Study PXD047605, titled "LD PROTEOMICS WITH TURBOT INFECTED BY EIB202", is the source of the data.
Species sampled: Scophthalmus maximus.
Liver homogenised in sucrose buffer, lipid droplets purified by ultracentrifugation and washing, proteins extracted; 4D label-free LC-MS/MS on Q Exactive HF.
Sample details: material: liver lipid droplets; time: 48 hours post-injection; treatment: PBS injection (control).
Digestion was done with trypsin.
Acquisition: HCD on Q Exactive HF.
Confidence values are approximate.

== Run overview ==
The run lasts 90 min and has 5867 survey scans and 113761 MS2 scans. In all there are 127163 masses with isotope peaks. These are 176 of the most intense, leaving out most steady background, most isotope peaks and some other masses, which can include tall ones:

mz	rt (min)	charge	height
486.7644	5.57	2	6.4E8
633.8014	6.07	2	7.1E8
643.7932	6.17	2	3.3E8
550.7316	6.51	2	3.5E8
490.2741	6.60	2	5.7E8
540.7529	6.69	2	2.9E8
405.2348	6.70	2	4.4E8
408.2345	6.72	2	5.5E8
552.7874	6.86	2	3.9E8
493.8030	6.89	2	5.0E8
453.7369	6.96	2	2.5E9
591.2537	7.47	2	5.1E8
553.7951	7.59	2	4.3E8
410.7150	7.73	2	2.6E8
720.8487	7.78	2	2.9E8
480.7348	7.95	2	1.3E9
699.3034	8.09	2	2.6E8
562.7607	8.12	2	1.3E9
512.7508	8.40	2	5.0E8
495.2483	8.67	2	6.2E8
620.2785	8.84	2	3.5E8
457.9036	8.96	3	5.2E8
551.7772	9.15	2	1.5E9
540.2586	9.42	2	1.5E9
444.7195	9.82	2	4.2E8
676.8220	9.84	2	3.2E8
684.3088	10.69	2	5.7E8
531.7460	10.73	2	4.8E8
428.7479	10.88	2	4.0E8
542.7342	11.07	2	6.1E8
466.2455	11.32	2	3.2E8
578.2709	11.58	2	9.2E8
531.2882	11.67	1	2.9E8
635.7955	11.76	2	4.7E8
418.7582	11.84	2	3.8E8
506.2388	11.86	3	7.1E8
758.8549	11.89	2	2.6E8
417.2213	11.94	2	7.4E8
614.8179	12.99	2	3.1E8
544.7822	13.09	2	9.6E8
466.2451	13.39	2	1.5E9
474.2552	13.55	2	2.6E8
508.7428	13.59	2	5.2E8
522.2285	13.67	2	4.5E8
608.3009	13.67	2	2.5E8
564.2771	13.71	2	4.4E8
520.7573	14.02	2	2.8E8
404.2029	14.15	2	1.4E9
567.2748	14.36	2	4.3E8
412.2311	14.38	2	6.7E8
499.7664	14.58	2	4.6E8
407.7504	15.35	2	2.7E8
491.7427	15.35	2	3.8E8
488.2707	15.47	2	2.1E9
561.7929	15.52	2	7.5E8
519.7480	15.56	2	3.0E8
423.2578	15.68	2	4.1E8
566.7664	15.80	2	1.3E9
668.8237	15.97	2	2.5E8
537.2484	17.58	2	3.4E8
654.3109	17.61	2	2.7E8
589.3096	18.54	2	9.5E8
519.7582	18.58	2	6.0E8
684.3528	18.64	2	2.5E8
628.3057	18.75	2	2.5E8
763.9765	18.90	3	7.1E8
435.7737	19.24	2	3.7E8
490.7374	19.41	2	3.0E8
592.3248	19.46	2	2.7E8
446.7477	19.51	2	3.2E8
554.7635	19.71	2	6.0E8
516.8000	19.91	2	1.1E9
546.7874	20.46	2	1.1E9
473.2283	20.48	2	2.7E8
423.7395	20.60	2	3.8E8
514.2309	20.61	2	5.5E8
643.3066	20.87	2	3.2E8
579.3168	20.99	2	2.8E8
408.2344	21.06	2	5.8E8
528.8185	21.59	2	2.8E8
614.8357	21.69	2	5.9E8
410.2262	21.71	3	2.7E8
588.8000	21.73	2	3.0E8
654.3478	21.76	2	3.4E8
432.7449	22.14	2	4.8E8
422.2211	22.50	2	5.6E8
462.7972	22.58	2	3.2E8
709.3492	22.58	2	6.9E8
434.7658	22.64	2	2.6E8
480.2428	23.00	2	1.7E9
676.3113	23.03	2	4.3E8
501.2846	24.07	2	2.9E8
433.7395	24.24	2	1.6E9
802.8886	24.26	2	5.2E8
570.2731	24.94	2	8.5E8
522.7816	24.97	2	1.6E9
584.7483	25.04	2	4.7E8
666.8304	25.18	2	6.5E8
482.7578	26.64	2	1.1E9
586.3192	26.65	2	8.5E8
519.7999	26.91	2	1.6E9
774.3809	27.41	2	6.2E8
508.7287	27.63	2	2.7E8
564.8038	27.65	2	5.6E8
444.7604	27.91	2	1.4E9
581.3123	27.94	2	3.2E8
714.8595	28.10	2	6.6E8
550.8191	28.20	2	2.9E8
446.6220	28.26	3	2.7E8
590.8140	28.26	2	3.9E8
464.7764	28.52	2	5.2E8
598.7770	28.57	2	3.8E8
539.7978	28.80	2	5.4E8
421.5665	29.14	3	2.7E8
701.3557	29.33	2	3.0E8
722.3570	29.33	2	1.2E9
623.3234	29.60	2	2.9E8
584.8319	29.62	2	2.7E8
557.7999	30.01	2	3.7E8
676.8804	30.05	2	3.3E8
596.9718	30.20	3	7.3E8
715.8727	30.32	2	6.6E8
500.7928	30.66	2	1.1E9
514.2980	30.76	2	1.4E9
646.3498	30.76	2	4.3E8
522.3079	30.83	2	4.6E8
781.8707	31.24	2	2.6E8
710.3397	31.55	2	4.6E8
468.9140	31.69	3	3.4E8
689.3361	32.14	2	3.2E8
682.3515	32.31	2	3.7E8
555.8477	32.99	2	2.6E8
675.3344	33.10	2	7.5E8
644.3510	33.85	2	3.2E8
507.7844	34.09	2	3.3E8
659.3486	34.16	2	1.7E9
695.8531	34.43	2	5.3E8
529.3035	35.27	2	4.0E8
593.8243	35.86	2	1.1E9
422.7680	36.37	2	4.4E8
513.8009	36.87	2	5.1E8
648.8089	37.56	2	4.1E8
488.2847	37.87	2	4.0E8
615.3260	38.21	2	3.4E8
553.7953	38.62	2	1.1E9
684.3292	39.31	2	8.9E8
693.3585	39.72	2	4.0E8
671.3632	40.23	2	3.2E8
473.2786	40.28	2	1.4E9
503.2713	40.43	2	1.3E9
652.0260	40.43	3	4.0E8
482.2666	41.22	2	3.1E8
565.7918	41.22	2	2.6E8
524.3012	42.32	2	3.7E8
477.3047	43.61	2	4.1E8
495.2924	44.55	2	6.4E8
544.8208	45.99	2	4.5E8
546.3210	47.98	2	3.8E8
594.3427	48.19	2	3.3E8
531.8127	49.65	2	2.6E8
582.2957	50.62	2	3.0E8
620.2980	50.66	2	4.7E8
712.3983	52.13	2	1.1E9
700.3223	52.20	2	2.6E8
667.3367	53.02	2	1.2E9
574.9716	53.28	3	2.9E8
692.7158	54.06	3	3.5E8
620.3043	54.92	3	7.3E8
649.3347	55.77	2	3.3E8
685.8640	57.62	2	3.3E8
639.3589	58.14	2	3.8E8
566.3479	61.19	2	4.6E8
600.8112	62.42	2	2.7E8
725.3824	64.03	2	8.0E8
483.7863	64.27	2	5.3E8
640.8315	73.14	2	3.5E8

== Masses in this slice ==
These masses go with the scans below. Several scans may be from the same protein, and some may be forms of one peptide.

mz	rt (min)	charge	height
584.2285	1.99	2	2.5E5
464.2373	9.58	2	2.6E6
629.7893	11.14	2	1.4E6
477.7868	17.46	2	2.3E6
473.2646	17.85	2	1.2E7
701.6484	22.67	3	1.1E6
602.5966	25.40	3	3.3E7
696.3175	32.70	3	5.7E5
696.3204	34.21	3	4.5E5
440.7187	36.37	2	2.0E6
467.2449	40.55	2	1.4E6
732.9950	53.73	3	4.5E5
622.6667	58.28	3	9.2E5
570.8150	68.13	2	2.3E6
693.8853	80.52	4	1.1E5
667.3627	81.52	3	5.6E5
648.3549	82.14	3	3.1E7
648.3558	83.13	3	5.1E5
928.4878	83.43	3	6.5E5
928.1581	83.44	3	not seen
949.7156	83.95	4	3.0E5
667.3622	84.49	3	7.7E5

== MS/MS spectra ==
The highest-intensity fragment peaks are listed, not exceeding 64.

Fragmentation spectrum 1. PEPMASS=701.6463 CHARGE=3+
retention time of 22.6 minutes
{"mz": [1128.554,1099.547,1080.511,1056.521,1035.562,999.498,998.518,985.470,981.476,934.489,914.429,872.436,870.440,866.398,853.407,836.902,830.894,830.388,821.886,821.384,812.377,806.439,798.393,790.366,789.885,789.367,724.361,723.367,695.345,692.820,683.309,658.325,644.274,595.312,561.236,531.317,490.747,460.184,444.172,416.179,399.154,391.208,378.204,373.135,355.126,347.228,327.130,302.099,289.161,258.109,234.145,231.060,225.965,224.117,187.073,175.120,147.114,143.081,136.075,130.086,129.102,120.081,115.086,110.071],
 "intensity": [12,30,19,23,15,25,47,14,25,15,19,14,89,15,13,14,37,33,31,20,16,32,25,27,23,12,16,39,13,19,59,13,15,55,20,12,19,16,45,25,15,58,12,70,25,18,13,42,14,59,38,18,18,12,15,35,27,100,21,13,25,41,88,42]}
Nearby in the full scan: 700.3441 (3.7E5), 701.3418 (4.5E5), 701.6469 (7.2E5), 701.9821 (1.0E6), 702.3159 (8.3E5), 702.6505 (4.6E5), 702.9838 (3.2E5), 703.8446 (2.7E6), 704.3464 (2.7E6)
Fragment assignments:
| m/z | ion |
|---|---|
| 147.114 | y1 |
| 234.145 | y2 |
| 347.228 | y3 |
| 595.312 | y5 |
| 723.367 | y6 |
| 870.440 | y7 |
| 1099.547 | y9 |
| 830.388 | y14^2+ |
| 143.081 | b2 |
| 258.109 | b3 |
| 373.135 | b4 |
| 444.172 | b5 |
| 129.102 | y1-18 |
| 130.086 | y1-17 |
| 531.317 | y5-64 |
| 806.439 | y7-64 |
| 853.407 | y7-17 |
| 981.476 | y8-17 |
| 490.747 | y8-18^2+ |
| 798.393 | y14-64^2+ |
| 821.384 | y14-18^2+ |
| 355.126 | b4-18 |
| 115.086 | a2 |
| 416.179 | a5 |
| 187.073 | internal AD |
| 231.060 | internal DD |
| 302.099 | internal ADD |
| 399.154 | internal DDAP |
| 460.184 | internal PTM(ox)N |
| 561.236 | internal PTM(ox)NT |
| 120.081 | imm. F |
| 821.886 | y14-18^2+ M+1 |
| 830.894 | y14^2+ M+1 |
Candidate peptides:
1. AADDAPTM(ox)NTTQFQTM(ox)ISK: 90%

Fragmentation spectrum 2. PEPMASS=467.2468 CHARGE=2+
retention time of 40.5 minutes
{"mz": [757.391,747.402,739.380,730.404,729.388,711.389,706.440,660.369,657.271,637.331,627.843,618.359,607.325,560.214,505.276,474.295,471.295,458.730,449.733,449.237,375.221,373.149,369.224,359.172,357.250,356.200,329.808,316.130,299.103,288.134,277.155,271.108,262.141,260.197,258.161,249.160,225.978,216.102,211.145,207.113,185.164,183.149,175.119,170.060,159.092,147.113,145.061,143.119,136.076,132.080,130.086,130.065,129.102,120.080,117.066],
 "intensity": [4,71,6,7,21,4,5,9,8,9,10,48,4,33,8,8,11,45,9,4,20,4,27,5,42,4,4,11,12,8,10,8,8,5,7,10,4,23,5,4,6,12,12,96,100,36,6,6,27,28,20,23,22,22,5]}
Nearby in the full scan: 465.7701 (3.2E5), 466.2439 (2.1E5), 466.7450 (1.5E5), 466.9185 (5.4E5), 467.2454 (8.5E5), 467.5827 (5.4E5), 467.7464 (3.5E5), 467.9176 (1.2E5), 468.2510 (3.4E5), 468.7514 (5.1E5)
Fragment assignments:
| m/z | ion |
|---|---|
| 147.113 | y1 |
| 260.197 | y2 |
| 357.250 | y3 |
| 471.295 | y4 |
| 618.359 | y5 |
| 747.402 | y6 |
| 316.130 | b2 |
| 129.102 | y1-18 |
| 130.086 | y1-17 |
| 729.388 | y6-18 |
| 560.214 | b4-17 |
| 657.271 | b5-17 |
| 288.134 | a2 |
| 458.730 | precursor-17^2+ |
| 183.149 | internal PI-28 |
| 211.145 | internal PI |
| 359.172 | internal FNP |
| 120.080 | imm. F |
| 159.092 | imm. W |
Candidate peptides:
1. WEFNPIK: 99%

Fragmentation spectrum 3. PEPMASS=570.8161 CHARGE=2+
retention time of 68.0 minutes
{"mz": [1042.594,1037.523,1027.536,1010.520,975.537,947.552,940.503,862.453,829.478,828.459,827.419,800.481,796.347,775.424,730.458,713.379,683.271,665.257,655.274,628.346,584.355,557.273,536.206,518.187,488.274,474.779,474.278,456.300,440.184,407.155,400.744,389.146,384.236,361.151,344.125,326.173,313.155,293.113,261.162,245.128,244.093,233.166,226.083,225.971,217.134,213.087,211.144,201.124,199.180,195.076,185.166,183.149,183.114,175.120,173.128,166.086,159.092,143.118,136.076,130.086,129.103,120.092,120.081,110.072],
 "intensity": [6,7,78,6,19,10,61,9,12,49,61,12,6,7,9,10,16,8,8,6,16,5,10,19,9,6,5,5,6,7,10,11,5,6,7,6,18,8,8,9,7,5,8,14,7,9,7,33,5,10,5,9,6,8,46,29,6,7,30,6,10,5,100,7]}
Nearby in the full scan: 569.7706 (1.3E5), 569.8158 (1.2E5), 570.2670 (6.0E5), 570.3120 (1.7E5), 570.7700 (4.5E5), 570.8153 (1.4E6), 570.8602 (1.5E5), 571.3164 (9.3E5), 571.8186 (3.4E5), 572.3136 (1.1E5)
Fragment assignments:
| m/z | ion |
|---|---|
| 166.086 | y1 |
| 313.155 | y2 |
| 557.273 | y4 |
| 713.379 | y5 |
| 827.419 | y6 |
| 940.503 | y7 |
| 1027.536 | y8 |
| 201.124 | b2 |
| 584.355 | b5 |
| 975.537 | b8 |
| 488.274 | b8^2+ |
| 1010.520 | y8-17 |
| 183.114 | b2-18 |
| 173.128 | a2 |
| 947.552 | a8 |
| 217.134 | internal PF-28 |
| 245.128 | internal PF |
| 384.236 | internal INR |
| 120.081 | imm. F |
Candidate peptides:
1. LSINRPFFF: 99%

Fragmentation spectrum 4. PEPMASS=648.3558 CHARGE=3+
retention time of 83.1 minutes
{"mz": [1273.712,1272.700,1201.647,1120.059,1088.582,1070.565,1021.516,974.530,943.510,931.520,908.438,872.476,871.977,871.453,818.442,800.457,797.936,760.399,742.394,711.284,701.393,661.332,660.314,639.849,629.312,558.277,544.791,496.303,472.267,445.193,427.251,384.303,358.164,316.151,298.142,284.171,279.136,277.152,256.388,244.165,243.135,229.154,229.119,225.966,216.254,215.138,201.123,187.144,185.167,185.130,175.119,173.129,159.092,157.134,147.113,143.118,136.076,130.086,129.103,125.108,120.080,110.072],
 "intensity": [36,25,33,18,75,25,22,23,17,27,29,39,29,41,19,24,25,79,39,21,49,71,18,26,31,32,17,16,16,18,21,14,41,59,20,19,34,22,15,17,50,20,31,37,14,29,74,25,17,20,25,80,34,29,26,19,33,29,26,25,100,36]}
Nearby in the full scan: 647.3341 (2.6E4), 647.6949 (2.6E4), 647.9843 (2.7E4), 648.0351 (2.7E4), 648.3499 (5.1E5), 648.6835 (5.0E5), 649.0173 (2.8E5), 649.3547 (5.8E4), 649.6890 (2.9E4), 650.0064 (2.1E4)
Fragment assignments:
| m/z | ion |
|---|---|
| 147.113 | y1 |
| 284.171 | y2 |
| 661.332 | y5 |
| 760.399 | y6 |
| 974.530 | y8 |
| 1088.582 | y9 |
| 544.791 | y9^2+ |
| 1201.647 | y10 |
| 1272.700 | y11 |
| 871.977 | y15^2+ |
| 201.123 | b2 |
| 316.151 | b3 |
| 558.277 | b5 |
| 742.394 | b7 |
| 1070.565 | b10 |
| 129.103 | y1-18 |
| 130.086 | y1-17 |
| 298.142 | b3-18 |
| 173.129 | a2 |
| 157.134 | internal LA-28 |
| 185.130 | internal LA |
| 187.144 | internal TL-28 |
| 215.138 | internal TL |
| 229.119 | internal DL |
| 243.135 | internal LE |
| 445.193 | internal SDLE |
| 110.072 | imm. H |
| 120.080 | imm. F |
| 872.476 | y15^2+ M+1 |
| 1273.712 | y11 M+1 |
Candidate peptides:
1. LSDLELAINTLVTEFHK: 99%

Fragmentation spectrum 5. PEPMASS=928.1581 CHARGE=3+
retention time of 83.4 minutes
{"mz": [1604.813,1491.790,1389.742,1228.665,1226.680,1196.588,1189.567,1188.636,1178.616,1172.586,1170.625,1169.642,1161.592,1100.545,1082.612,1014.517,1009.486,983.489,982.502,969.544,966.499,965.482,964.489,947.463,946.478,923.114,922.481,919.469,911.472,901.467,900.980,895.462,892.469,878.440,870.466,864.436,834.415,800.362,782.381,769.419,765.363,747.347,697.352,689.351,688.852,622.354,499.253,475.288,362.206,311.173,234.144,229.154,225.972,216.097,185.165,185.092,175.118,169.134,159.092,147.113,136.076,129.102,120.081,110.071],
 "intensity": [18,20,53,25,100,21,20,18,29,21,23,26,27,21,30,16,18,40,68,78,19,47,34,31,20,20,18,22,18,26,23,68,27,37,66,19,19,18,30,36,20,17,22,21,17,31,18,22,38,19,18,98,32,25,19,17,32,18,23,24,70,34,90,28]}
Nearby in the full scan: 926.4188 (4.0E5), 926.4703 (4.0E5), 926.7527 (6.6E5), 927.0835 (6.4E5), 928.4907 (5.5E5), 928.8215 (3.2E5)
Fragment assignments:
| m/z | ion |
|---|---|
| 147.113 | y1 |
| 234.144 | y2 |
| 362.206 | y4 |
| 475.288 | y5 |
| 622.354 | y6 |
| 769.419 | y7 |
| 870.466 | y8 |
| 969.544 | y9 |
| 1082.612 | y10 |
| 1169.642 | y11 |
| 1226.680 | y12 |
| 1389.742 | y13 |
| 1604.813 | y15 |
| 900.980 | y17^2+ |
| 782.381 | b7 |
| 895.462 | b8 |
| 982.502 | b9 |
| 1178.616 | b11 |
| 697.352 | b13^2+ |
| 129.102 | y1-18 |
| 892.469 | y17-17^2+ |
| 765.363 | b7-17 |
| 878.440 | b8-17 |
| 964.489 | b9-18 |
| 965.482 | b9-17 |
| 1161.592 | b11-17 |
| 688.852 | b13-17^2+ |
| 922.481 | precursor-17^3+ |
| 185.092 | internal SP |
| 216.097 | internal TN |
| 311.173 | internal PVN |
| 110.071 | imm. H |
| 120.081 | imm. F |
| 136.076 | imm. Y |
| 689.351 | b13-17^2+ M+1 |
Candidate peptides:
1. QHSTNTLLSPVNTYGSLVTFFLGASK: 90%

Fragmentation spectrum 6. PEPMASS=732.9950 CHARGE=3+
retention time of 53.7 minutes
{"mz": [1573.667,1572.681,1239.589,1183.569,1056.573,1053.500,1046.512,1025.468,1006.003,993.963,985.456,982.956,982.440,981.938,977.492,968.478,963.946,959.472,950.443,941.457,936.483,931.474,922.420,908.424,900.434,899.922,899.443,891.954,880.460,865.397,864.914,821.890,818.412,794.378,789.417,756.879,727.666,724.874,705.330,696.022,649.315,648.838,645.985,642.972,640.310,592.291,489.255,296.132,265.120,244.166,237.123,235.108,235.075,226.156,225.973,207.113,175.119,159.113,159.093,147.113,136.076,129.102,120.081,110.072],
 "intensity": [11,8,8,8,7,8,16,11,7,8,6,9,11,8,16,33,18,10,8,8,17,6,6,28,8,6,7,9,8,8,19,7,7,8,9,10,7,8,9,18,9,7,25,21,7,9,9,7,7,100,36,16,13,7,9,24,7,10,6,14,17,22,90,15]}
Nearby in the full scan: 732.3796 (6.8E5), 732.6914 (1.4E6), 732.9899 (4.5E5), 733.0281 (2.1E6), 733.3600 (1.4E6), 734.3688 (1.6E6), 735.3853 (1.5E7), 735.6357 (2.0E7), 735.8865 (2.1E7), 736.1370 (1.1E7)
Fragment assignments:
| m/z | ion |
|---|---|
| 147.113 | y1 |
| 244.166 | y2 |
| 705.330 | y6 |
| 818.412 | y7 |
| 931.474 | y8 |
| 1046.512 | y9 |
| 1183.569 | y10 |
| 592.291 | y10^2+ |
| 648.838 | y11^2+ |
| 756.879 | y13^2+ |
| 864.914 | y15^2+ |
| 908.424 | y16^2+ |
| 981.938 | y17^2+ |
| 1025.468 | y18^2+ |
| 235.108 | b2 |
| 129.102 | y1-18 |
| 226.156 | y2-18 |
| 640.310 | y11-17^2+ |
| 899.922 | y16-17^2+ |
| 207.113 | a2 |
| 235.075 | internal SM(ox) |
| 110.072 | imm. H |
| 120.081 | imm. F |
| 982.440 | y17^2+ M+1 |
Candidate peptides:
1. FSM(ox)SSETDLHDLLTNMDPK: 99%

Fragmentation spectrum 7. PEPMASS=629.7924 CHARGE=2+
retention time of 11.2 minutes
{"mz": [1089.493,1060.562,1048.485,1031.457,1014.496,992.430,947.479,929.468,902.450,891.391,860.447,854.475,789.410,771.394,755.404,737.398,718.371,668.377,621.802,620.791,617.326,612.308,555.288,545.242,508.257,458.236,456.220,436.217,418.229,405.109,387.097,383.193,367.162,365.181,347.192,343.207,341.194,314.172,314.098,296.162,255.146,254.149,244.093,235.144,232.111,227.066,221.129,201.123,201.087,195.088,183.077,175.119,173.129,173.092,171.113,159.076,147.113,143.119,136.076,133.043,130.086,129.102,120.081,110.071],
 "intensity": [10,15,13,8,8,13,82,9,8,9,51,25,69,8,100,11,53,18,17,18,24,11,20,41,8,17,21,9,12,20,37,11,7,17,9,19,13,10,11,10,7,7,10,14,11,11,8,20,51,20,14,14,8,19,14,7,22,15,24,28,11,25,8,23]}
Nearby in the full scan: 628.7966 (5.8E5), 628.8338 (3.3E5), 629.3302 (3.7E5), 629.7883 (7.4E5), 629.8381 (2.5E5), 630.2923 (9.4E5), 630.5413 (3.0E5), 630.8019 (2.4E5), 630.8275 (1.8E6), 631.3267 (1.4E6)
Fragment assignments:
| m/z | ion |
|---|---|
| 147.113 | y1 |
| 341.194 | y3 |
| 456.220 | y4 |
| 555.288 | y5 |
| 668.377 | y6 |
| 755.404 | y7 |
| 854.475 | y8 |
| 1014.496 | y9 |
| 405.109 | b3 |
| 129.102 | y1-18 |
| 130.086 | y1-17 |
| 737.398 | y7-18 |
| 227.066 | b2-18 |
| 387.097 | b3-18 |
| 620.791 | precursor-18^2+ |
| 110.071 | imm. H |
| 133.043 | imm. C(cam) |
Candidate peptides:
1. EDC(cam)VSLVDGHK: 99%

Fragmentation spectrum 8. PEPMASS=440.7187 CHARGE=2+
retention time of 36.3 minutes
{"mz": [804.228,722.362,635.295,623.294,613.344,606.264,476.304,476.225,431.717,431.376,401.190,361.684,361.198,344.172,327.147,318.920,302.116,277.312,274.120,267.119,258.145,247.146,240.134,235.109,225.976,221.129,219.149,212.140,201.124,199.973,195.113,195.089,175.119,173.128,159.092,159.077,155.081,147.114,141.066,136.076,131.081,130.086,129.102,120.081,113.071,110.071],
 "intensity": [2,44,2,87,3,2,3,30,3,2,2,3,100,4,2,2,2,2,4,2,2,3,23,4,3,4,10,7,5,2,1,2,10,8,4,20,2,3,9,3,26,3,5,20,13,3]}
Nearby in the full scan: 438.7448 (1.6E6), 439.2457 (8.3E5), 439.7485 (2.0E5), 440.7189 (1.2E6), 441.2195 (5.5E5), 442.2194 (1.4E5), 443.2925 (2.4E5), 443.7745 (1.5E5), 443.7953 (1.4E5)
Fragment assignments:
| m/z | ion |
|---|---|
| 175.119 | y1 |
| 361.198 | y2 |
| 476.225 | y3 |
| 623.294 | y4 |
| 722.362 | y5 |
| 361.684 | y5^2+ |
| 159.077 | b2 |
| 258.145 | b3 |
| 344.172 | y2-17 |
| 606.264 | y4-17 |
| 141.066 | b2-18 |
| 240.134 | b3-18 |
| 131.081 | a2 |
| 431.717 | precursor-18^2+ |
| 173.128 | internal TV-28 |
| 201.124 | internal TV |
| 219.149 | internal VF-28 |
| 247.146 | internal VF |
| 274.120 | internal DW-28 |
| 302.116 | internal DW |
| 120.081 | imm. F |
| 159.092 | imm. W |
Candidate peptides:
1. GTVFDWR: 99%

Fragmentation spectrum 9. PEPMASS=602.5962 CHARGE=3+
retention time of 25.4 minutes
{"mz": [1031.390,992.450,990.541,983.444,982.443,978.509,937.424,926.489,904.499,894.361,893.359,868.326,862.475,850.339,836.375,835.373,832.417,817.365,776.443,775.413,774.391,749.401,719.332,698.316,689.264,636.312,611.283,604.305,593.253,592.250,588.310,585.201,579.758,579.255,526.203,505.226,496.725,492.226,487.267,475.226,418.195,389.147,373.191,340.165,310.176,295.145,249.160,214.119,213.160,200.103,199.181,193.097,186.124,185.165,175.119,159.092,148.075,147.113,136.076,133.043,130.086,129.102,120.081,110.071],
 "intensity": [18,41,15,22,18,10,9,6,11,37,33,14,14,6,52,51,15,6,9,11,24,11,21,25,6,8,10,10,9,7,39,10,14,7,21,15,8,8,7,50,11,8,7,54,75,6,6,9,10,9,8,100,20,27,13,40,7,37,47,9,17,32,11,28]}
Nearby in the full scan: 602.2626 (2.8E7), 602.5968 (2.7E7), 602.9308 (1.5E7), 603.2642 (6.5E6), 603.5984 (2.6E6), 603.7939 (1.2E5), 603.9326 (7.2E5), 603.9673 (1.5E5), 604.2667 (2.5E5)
Fragment assignments: no ion series assigned
Candidate peptides: no reliable match
Part of the spectrum fits: LVC(cam)LDVSENR [z=2] - y1 175.119, b2 213.160, b3 373.191, y5 604.305, y6 719.332, y7 832.417, y8 992.450

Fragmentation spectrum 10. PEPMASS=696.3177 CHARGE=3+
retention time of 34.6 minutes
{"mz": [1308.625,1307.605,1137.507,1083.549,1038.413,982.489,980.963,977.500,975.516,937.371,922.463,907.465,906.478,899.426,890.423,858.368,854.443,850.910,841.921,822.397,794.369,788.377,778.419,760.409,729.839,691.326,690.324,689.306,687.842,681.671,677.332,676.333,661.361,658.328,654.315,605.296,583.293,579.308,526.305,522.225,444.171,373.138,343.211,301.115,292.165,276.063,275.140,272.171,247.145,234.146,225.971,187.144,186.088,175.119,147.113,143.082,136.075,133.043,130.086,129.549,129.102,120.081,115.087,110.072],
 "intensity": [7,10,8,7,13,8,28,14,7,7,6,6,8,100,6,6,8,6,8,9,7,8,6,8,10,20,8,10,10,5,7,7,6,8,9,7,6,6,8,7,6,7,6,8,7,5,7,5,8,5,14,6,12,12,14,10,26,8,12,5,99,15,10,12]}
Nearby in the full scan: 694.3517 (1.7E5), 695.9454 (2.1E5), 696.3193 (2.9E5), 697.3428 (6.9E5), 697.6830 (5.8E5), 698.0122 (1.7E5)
Compared with scan 1, this peptide measures about 15.99 Da lighter. The peaks in common include that scan's b2, b4, b5, y1 and y2. Moved by the same mass, divided by the ion's charge: that scan's y7 to 854.443, y9 to 1083.549, y14^2+ to 822.397.
Fragment assignments:
| m/z | ion |
|---|---|
| 147.113 | y1 |
| 234.146 | y2 |
| 579.308 | y5 |
| 854.443 | y7 |
| 982.489 | y8 |
| 1083.549 | y9 |
| 822.397 | y14^2+ |
| 143.082 | b2 |
| 373.138 | b4 |
| 444.171 | b5 |
| 129.102 | y1-18 |
| 130.086 | y1-17 |
| 115.087 | a2 |
| 690.324 | precursor-18^3+ |
| 120.081 | imm. F |
Candidate peptides:
1. AADDAPTM(ox)NTTQFQTMISK: 99%

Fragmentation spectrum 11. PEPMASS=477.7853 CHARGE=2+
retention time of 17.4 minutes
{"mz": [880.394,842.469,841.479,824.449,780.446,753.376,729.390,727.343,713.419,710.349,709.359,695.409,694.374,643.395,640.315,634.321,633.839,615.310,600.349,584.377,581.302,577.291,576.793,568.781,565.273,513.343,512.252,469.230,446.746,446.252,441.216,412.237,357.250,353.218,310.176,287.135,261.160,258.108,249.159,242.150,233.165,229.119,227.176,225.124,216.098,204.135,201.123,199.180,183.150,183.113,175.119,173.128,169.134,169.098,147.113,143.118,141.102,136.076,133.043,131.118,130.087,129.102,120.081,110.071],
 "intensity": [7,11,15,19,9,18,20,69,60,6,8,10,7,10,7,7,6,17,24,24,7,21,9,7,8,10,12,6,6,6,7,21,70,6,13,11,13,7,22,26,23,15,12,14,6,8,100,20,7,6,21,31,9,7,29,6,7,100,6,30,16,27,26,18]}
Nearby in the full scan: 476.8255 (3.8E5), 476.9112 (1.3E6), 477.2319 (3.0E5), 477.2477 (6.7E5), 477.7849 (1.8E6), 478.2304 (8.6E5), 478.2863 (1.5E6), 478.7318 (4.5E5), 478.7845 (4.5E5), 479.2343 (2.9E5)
Fragment assignments:
| m/z | ion |
|---|---|
| 147.113 | y1 |
| 357.250 | y3 |
| 513.343 | y5 |
| 584.377 | y6 |
| 713.419 | y7 |
| 841.479 | y8 |
| 242.150 | b2 |
| 129.102 | y1-18 |
| 130.087 | y1-17 |
| 695.409 | y7-18 |
| 824.449 | y8-17 |
| 412.237 | y8-18^2+ |
| 225.124 | b2-17 |
| 258.108 | internal EAG |
Candidate peptides:
1. IQEAGVPLK: 98%

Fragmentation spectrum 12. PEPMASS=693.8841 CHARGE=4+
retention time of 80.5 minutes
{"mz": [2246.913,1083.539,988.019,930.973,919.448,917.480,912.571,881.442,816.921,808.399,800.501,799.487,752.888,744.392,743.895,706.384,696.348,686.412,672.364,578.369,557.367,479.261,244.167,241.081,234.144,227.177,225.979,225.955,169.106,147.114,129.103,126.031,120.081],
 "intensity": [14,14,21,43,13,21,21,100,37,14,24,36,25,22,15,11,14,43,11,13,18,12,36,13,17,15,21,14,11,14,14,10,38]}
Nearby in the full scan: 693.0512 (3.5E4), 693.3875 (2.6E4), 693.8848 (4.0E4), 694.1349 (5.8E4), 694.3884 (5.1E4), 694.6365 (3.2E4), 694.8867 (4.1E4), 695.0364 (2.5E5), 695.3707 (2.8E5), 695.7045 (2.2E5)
Fragment assignments:
| m/z | ion |
|---|---|
| 147.114 | y1 |
| 244.167 | y2 |
| 557.367 | y5 |
| 686.412 | y6 |
| 799.487 | y7 |
| 912.571 | y8 |
| 227.177 | b2 |
| 578.369 | b5 |
| 696.348 | b12^2+ |
| 752.888 | b13^2+ |
| 816.921 | b14^2+ |
| 881.442 | b15^2+ |
| 930.973 | b16^2+ |
| 129.103 | y1-18 |
| 743.895 | b13-18^2+ |
| 744.392 | b13-17^2+ |
| 808.399 | b14-17^2+ |
Candidate peptides:
1. LLTHIMSGWHQSLQEVLLELSLPK: 99%

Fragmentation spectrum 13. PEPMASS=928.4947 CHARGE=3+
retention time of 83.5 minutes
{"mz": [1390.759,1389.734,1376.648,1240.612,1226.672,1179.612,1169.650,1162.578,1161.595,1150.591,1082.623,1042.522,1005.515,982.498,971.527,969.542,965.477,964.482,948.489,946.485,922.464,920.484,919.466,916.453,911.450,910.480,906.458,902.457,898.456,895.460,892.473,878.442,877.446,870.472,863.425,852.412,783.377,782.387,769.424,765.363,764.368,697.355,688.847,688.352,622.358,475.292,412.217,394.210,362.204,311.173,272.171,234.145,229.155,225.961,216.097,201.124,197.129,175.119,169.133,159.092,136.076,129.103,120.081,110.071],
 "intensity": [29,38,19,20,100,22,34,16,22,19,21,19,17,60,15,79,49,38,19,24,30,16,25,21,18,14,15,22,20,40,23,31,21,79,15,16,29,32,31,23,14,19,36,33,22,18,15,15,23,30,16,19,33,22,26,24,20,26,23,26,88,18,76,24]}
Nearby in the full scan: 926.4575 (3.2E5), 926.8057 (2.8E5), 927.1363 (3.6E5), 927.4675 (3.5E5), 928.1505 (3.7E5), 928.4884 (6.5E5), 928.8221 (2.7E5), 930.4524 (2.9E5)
Fragment assignments:
| m/z | ion |
|---|---|
| 234.145 | y2 |
| 362.204 | y4 |
| 475.292 | y5 |
| 622.358 | y6 |
| 769.424 | y7 |
| 870.472 | y8 |
| 969.542 | y9 |
| 1082.623 | y10 |
| 1169.650 | y11 |
| 1226.672 | y12 |
| 1389.734 | y13 |
| 782.387 | b7 |
| 895.460 | b8 |
| 982.498 | b9 |
| 697.355 | b13^2+ |
| 129.103 | y1-18 |
| 892.473 | y17-17^2+ |
| 764.368 | b7-18 |
| 765.363 | b7-17 |
| 877.446 | b8-18 |
| 878.442 | b8-17 |
| 964.482 | b9-18 |
| 965.477 | b9-17 |
| 1161.595 | b11-17 |
| 688.352 | b13-18^2+ |
| 688.847 | b13-17^2+ |
| 898.456 | b17-18^2+ |
| 948.489 | b18-17^2+ |
| 922.464 | precursor-17^3+ |
| 169.133 | internal PV-28 |
| 197.129 | internal PV |
| 201.124 | internal LS |
| 216.097 | internal TN |
| 311.173 | internal PVN |
| 412.217 | internal PVNT |
| 110.071 | imm. H |
| 120.081 | imm. F |
| 136.076 | imm. Y |
Candidate peptides:
1. QHSTNTLLSPVNTYGSLVTFFLGASK selected as M+1: 90%

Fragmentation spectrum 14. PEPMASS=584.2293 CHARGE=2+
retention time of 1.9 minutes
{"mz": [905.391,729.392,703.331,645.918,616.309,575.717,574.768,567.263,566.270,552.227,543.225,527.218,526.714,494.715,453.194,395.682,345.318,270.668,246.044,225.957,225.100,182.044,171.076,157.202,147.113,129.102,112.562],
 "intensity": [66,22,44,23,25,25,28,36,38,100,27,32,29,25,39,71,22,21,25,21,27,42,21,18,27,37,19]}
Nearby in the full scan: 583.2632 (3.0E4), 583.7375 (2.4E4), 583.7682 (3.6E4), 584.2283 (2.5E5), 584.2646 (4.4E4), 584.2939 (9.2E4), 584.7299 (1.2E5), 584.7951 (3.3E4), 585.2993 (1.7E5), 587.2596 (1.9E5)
Fragment assignments: no ion series assigned
Candidate peptides: unknown

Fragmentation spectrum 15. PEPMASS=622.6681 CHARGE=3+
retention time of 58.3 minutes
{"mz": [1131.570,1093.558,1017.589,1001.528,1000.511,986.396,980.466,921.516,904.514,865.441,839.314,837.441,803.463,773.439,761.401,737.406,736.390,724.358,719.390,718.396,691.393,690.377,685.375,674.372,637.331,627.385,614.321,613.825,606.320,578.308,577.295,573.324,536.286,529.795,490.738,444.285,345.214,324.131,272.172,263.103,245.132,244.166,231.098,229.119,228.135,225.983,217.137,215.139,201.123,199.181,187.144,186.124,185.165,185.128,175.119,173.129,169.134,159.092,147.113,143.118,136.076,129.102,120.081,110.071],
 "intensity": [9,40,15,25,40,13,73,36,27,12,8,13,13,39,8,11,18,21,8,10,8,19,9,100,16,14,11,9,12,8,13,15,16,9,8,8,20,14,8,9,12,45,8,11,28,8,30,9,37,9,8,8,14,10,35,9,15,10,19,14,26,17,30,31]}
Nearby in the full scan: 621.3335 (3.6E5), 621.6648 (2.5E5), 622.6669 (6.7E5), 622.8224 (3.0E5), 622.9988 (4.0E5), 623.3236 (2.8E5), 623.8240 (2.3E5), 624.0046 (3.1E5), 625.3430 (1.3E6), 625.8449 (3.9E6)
Fragment assignments:
| m/z | ion |
|---|---|
| 147.113 | y1 |
| 244.166 | y2 |
| 345.214 | y3 |
| 444.285 | y4 |
| 573.324 | y5 |
| 674.372 | y6 |
| 773.439 | y7 |
| 536.286 | b5 |
| 637.331 | b6 |
| 865.441 | b8 |
| 980.466 | b9 |
| 490.738 | b9^2+ |
| 1093.558 | b10 |
| 761.401 | b14^2+ |
| 129.102 | y1-18 |
| 718.396 | b7-18 |
| 143.118 | a2 |
| 173.129 | internal VT-28 |
| 201.123 | internal VT |
| 229.119 | internal VE |
| 231.098 | internal TE |
| 110.071 | imm. H |
Candidate peptides:
1. GLEHVTVEDLVTEVTPK: 99%

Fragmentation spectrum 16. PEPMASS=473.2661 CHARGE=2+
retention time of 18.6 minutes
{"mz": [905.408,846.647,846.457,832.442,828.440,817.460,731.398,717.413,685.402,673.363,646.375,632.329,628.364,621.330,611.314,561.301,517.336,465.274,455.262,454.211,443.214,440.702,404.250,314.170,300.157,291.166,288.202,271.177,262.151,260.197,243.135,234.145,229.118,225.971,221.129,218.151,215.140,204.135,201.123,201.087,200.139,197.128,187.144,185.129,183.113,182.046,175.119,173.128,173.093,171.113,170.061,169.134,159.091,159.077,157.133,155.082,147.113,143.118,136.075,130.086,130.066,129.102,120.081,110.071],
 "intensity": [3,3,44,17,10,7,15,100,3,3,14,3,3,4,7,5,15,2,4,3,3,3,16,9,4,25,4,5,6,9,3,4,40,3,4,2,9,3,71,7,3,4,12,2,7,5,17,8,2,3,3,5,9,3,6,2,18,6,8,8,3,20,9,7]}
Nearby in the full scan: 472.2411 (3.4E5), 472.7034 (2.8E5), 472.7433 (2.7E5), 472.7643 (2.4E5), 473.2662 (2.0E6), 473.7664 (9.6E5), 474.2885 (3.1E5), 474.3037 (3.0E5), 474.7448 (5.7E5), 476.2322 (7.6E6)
Fragment assignments:
| m/z | ion |
|---|---|
| 147.113 | y1 |
| 234.145 | y2 |
| 291.166 | y3 |
| 404.250 | y4 |
| 517.336 | y5 |
| 646.375 | y6 |
| 717.413 | y7 |
| 846.457 | y8 |
| 229.118 | b2 |
| 300.157 | b3 |
| 129.102 | y1-18 |
| 130.086 | y1-17 |
| 628.364 | y6-18 |
| 828.440 | y8-18 |
| 201.123 | a2 |
| 143.118 | internal LG-28 |
| 171.113 | internal LG |
| 173.093 | internal EA-28 |
| 201.087 | internal EA |
| 215.140 | internal EL-28 |
| 243.135 | internal EL |
| 314.170 | internal AEL |
| 443.214 | internal EAEL |
Candidate peptides:
1. VEAELLGSK: 99%

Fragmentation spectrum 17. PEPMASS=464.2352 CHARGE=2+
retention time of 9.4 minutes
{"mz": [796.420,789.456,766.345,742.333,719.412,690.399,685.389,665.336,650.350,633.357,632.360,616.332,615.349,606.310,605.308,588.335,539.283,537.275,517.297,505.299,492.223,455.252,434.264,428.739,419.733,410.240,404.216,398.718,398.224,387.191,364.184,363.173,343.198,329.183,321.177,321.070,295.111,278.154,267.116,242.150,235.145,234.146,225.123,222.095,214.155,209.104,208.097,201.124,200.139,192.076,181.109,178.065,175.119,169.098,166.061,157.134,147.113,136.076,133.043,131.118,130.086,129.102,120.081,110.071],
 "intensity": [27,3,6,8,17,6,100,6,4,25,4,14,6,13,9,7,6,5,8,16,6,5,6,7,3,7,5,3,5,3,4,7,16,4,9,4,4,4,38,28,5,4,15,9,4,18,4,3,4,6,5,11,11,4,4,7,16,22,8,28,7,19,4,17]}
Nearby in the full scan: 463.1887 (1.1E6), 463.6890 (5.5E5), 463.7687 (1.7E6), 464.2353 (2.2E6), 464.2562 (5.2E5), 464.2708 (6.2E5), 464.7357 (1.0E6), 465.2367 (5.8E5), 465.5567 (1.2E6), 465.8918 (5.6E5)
Fragment assignments:
| m/z | ion |
|---|---|
| 147.113 | y1 |
| 234.146 | y2 |
| 321.177 | y3 |
| 434.264 | y4 |
| 505.299 | y5 |
| 633.357 | y6 |
| 796.420 | y7 |
| 398.718 | y7^2+ |
| 295.111 | b2 |
| 129.102 | y1-18 |
| 130.086 | y1-17 |
| 615.349 | y6-18 |
| 616.332 | y6-17 |
| 267.116 | a2 |
| 136.076 | imm. Y |
Candidate peptides:
1. MYQALSSK: 99%

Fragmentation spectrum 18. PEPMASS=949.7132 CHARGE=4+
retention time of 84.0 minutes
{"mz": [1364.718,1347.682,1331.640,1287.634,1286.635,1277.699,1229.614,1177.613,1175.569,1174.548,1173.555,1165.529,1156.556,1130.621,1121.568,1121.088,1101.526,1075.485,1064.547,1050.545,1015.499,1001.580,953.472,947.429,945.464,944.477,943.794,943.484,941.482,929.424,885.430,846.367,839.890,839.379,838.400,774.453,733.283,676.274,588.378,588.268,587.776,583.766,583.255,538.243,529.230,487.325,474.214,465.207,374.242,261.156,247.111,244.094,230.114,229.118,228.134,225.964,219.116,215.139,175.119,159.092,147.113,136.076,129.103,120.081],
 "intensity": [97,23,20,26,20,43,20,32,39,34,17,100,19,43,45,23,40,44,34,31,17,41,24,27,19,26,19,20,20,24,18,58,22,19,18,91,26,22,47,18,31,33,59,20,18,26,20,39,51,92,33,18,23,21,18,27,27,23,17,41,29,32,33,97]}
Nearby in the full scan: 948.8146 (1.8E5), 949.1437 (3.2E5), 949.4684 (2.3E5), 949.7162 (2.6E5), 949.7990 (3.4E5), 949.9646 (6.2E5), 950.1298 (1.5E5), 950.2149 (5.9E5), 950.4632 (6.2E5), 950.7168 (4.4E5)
Fragment assignments:
| m/z | ion |
|---|---|
| 147.113 | y1 |
| 261.156 | y2 |
| 374.242 | y3 |
| 487.325 | y4 |
| 588.378 | y5 |
| 774.453 | y6 |
| 1001.580 | y8 |
| 1130.621 | y9 |
| 1277.699 | y10 |
| 1364.718 | y11 |
| 247.111 | b2 |
| 676.274 | b6 |
| 733.283 | b7 |
| 846.367 | b8 |
| 947.429 | b9 |
| 1075.485 | b10 |
| 1174.548 | b11 |
| 1287.634 | b12 |
| 129.103 | y1-18 |
| 1347.682 | y11-17 |
| 219.116 | a2 |
| 945.464 | precursor-17^4+ |
| 215.139 | internal LT |
| 228.134 | internal QV |
| 229.118 | internal VE |
| 230.114 | internal TQ |
| 244.094 | internal DQ |
| 120.081 | imm. F |
| 159.092 | imm. W |
Candidate peptides:
1. M(ox)VEGDQGLTQVLDQM(ox)GVQGGENISFENLWTLINK: 99%

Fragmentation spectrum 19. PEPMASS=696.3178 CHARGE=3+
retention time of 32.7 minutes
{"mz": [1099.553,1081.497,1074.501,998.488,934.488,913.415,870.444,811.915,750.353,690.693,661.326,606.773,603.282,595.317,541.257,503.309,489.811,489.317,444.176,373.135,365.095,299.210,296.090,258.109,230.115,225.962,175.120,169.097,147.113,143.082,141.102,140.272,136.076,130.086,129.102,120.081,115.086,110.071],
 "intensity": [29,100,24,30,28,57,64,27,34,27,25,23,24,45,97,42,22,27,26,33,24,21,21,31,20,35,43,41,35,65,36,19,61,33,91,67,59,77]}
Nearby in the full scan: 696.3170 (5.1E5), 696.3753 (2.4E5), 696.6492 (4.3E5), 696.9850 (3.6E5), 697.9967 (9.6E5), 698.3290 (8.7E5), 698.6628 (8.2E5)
The same precursor as scan 10, but 2 min earlier. A modification may sit on another residue here, which would move the fragments between the two sites. The peaks in common include that scan's b2, b4, b5 and y1.
Fragment assignments:
| m/z | ion |
|---|---|
| 147.113 | y1 |
| 595.317 | y5 |
| 870.444 | y7 |
| 998.488 | y8 |
| 1099.553 | y9 |
| 143.082 | b2 |
| 258.109 | b3 |
| 373.135 | b4 |
| 444.176 | b5 |
| 129.102 | y1-18 |
| 130.086 | y1-17 |
| 115.086 | a2 |
| 230.115 | a3 |
| 120.081 | imm. F |
Candidate peptides:
1. AADDAPTMNTTQFQTM(ox)ISK: 99%

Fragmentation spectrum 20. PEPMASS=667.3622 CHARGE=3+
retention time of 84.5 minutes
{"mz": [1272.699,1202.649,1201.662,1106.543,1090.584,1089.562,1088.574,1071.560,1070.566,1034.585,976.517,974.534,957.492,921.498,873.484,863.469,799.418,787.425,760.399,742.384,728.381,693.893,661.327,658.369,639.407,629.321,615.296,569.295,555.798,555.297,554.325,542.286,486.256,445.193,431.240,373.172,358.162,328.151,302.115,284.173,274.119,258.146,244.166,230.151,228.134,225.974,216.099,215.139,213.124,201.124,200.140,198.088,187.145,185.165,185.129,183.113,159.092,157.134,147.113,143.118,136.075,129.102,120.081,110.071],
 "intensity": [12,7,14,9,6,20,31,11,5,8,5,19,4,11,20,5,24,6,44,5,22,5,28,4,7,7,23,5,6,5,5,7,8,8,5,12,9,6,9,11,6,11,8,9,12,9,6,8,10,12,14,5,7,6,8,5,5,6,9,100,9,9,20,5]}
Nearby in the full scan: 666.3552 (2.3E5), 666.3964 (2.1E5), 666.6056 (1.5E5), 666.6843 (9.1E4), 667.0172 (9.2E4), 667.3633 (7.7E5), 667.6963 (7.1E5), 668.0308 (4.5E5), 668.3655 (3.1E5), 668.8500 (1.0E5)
Compared with scan 4, this peptide measures about 57.02 Da heavier. The peaks in common include scan 4's y1, y2, y5, y6, y8, y9, y10 and y11. Moved by the same mass: scan 4's b2 to 258.146, b3 to 373.172, b5 to 615.296, b7 to 799.418.
Fragment assignments:
| m/z | ion |
|---|---|
| 147.113 | y1 |
| 284.173 | y2 |
| 431.240 | y3 |
| 661.327 | y5 |
| 760.399 | y6 |
| 873.484 | y7 |
| 974.534 | y8 |
| 1088.574 | y9 |
| 1201.662 | y10 |
| 1272.699 | y11 |
| 258.146 | b2 |
| 373.172 | b3 |
| 486.256 | b4 |
| 615.296 | b5 |
| 728.381 | b6 |
| 799.418 | b7 |
| 129.102 | y1-18 |
| 742.384 | y6-18 |
| 1070.566 | y9-18 |
| 1071.560 | y9-17 |
| 863.469 | y15-17^2+ |
| 143.118 | a1 |
| 230.151 | a2 |
| 157.134 | internal LA-28 |
| 183.113 | internal VT-18 |
| 185.129 | internal LA |
| 187.145 | internal TL-28 |
| 198.088 | internal NT-18 |
| 200.140 | internal IN-28 |
| 201.124 | internal VT |
| 215.139 | internal TL |
| 216.099 | internal NT |
| 228.134 | internal IN |
| 358.162 | internal DLE |
| 445.193 | internal SDLE |
| 110.071 | imm. H |
| 120.081 | imm. F |
Candidate peptides:
1. (cam)-LSDLELAINTLVTEFHK: 65%
2. LSD(cam)LELAINTLVTEFHK: 10%
The doubt is over which residue is modified.

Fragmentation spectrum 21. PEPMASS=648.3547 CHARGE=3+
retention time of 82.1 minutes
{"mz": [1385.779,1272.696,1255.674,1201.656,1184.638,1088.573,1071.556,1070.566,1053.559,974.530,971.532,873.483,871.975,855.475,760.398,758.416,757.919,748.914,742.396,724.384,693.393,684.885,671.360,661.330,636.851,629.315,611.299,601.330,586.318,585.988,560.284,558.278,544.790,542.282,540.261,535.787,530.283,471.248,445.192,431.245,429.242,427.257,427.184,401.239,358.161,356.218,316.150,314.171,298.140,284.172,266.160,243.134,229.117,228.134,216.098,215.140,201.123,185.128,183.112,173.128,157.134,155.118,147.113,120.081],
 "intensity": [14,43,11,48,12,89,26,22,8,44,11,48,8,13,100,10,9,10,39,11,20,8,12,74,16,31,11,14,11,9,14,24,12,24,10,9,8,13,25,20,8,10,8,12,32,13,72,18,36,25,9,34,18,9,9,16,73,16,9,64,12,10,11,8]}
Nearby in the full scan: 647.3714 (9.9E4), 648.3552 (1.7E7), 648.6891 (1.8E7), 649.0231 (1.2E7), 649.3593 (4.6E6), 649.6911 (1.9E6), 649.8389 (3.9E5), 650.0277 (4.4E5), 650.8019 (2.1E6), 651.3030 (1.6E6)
Same precursor as scan 4. The peaks in common include that scan's y5, y6, y8, y9, y9^2+, y10, y11 and y15^2+.
Fragment assignments:
| m/z | ion |
|---|---|
| 147.113 | y1 |
| 284.172 | y2 |
| 431.245 | y3 |
| 560.284 | y4 |
| 661.330 | y5 |
| 760.398 | y6 |
| 873.483 | y7 |
| 974.530 | y8 |
| 1088.573 | y9 |
| 544.790 | y9^2+ |
| 1201.656 | y10 |
| 601.330 | y10^2+ |
| 1272.696 | y11 |
| 636.851 | y11^2+ |
| 1385.779 | y12 |
| 693.393 | y12^2+ |
| 757.919 | y13^2+ |
| 871.975 | y15^2+ |
| 201.123 | b2 |
| 316.150 | b3 |
| 558.278 | b5 |
| 671.360 | b6 |
| 742.396 | b7 |
| 855.475 | b8 |
| 1070.566 | b10 |
| 266.160 | y2-18 |
| 1071.556 | y9-17 |
| 535.787 | y9-18^2+ |
| 1184.638 | y10-17 |
| 1255.674 | y11-17 |
| 684.885 | y12-17^2+ |
| 748.914 | y13-18^2+ |
| 183.112 | b2-18 |
| 298.140 | b3-18 |
| 540.261 | b5-18 |
| 724.384 | b7-18 |
| 173.128 | a2 |
| 530.283 | a5 |
| 157.134 | internal LA-28 |
| 185.128 | internal LA |
| 215.140 | internal TL |
| 216.098 | internal NT |
| 228.134 | internal IN |
| 229.117 | internal DL |
| 243.134 | internal LE |
| 314.171 | internal ELA |
| 356.218 | internal LEL |
| 358.161 | internal DLE |
| 427.257 | internal LELA |
| 445.192 | internal SDLE |
| 471.248 | internal DLEL |
| 120.081 | imm. F |
| 758.416 | y13^2+ M+1 |
Candidate peptides:
1. LSDLELAINTLVTEFHK: 99%

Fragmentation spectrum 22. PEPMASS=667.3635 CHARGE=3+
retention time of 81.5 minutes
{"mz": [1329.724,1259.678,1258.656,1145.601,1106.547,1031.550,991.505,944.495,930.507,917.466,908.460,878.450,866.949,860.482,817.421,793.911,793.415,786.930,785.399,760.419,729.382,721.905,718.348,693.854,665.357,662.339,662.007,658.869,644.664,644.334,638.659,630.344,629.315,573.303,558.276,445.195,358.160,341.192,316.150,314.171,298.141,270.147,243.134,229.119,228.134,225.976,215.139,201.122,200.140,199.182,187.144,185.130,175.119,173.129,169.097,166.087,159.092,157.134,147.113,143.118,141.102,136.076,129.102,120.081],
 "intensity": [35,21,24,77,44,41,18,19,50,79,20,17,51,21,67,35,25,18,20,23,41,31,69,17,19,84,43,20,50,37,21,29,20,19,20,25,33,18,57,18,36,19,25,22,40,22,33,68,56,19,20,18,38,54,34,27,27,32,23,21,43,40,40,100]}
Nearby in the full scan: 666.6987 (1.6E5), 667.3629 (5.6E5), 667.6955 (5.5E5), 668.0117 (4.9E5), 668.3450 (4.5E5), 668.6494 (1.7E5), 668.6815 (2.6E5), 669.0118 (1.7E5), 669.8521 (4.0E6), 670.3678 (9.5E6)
Compared with scan 4, this peptide measures about 57.02 Da heavier. Recurring here: scan 4's b2, b3, b5 and y1. Shifted by that mass: that scan's y2 to 341.192, y5 to 718.348, y6 to 817.421, y8 to 1031.550, y9 to 1145.601.
Fragment assignments:
| m/z | ion |
|---|---|
| 147.113 | y1 |
| 341.192 | y2 |
| 718.348 | y5 |
| 817.421 | y6 |
| 930.507 | y7 |
| 1031.550 | y8 |
| 1145.601 | y9 |
| 573.303 | y9^2+ |
| 1258.656 | y10 |
| 1329.724 | y11 |
| 665.357 | y11^2+ |
| 721.905 | y12^2+ |
| 201.122 | b2 |
| 316.150 | b3 |
| 558.276 | b5 |
| 129.102 | y1-18 |
| 298.141 | b3-18 |
| 173.129 | a2 |
| 314.171 | internal ELA |
| 358.160 | internal DLE |
| 445.195 | internal SDLE |
| 120.081 | imm. F |
Candidate peptides:
1. LSDLELAINTLVTEFH(cam)K: 90%

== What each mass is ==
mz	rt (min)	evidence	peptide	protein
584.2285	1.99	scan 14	unknown	-
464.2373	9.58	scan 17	MYQALSSK	Angiotensinogen (A0A6A4S6C3)
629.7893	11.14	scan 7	EDC(cam)VSLVDGHK	Angiotensinogen (A0A6A4S6C3)
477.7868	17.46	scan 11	IQEAGVPLK	Angiotensinogen (A0A6A4S6C3)
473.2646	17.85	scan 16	VEAELLGSK	Angiotensinogen (A0A6A4S6C3)
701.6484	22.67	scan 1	AADDAPTM(ox)NTTQFQTM(ox)ISK	S100/CaBP-9k-type calcium binding subdomain domain-containing protein (A0A2U9CJC6)
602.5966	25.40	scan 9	unknown	-
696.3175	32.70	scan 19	AADDAPTMNTTQFQTM(ox)ISK	S100/CaBP-9k-type calcium binding subdomain domain-containing protein (A0A2U9CJC6)
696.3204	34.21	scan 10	AADDAPTM(ox)NTTQFQTMISK	S100/CaBP-9k-type calcium binding subdomain domain-containing protein (A0A2U9CJC6)
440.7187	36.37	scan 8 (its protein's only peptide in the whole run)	GTVFDWR	Ig-like domain-containing protein (A0A6A4SRH9) (rests on one peptide)
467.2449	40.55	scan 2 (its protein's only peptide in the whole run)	WEFNPIK	H(+)-transporting two-sector ATPase (A0A6A4S795) (rests on one peptide)
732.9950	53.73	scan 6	FSM(ox)SSETDLHDLLTNMDPK	Angiotensinogen (A0A6A4S6C3)
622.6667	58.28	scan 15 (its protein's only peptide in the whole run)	GLEHVTVEDLVTEVTPK	ENY2 (rests on one peptide)
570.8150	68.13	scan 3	LSINRPFFF	Angiotensinogen (A0A6A4S6C3)
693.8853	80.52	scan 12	LLTHIMSGWHQSLQEVLLELSLPK	Angiotensinogen (A0A6A4S6C3)
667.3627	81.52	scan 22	LSDLELAINTLVTEFH(cam)K	S100/CaBP-9k-type calcium binding subdomain domain-containing protein (A0A2U9CJC6)
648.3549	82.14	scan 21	LSDLELAINTLVTEFHK	S100/CaBP-9k-type calcium binding subdomain domain-containing protein (A0A2U9CJC6)
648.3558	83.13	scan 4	LSDLELAINTLVTEFHK	S100/CaBP-9k-type calcium binding subdomain domain-containing protein (A0A2U9CJC6)
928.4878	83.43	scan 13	QHSTNTLLSPVNTYGSLVTFFLGASK selected as M+1	Angiotensinogen (A0A6A4S6C3)
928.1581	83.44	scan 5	QHSTNTLLSPVNTYGSLVTFFLGASK	Angiotensinogen (A0A6A4S6C3)
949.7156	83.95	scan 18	M(ox)VEGDQGLTQVLDQM(ox)GVQGGENISFENLWTLINK	S100/CaBP-9k-type calcium binding subdomain domain-containing protein (A0A2U9CJC6)
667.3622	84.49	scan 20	(cam)-LSDLELAINTLVTEFHK (uncertain)	S100/CaBP-9k-type calcium binding subdomain domain-containing protein (A0A2U9CJC6), if the peptide is right

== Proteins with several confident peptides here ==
- Scans 1, 4, 10, 18, 19, 21 and 22: 3 peptides of S100/CaBP-9k-type calcium binding subdomain domain-containing protein (SMAX5B_021722, A0A2U9CJC6). These scans cover residues 5-40 and 48-81 of its 102 residues. Scan 20 may belong here too.
- Scans 3, 5, 6, 7, 11, 12, 13, 16 and 17: 8 peptides of Angiotensinogen (F2P81_019831, A0A6A4S6C3). These scans cover residues 49-82, 101-111, 288-339 and 375-392 of its 413 residues.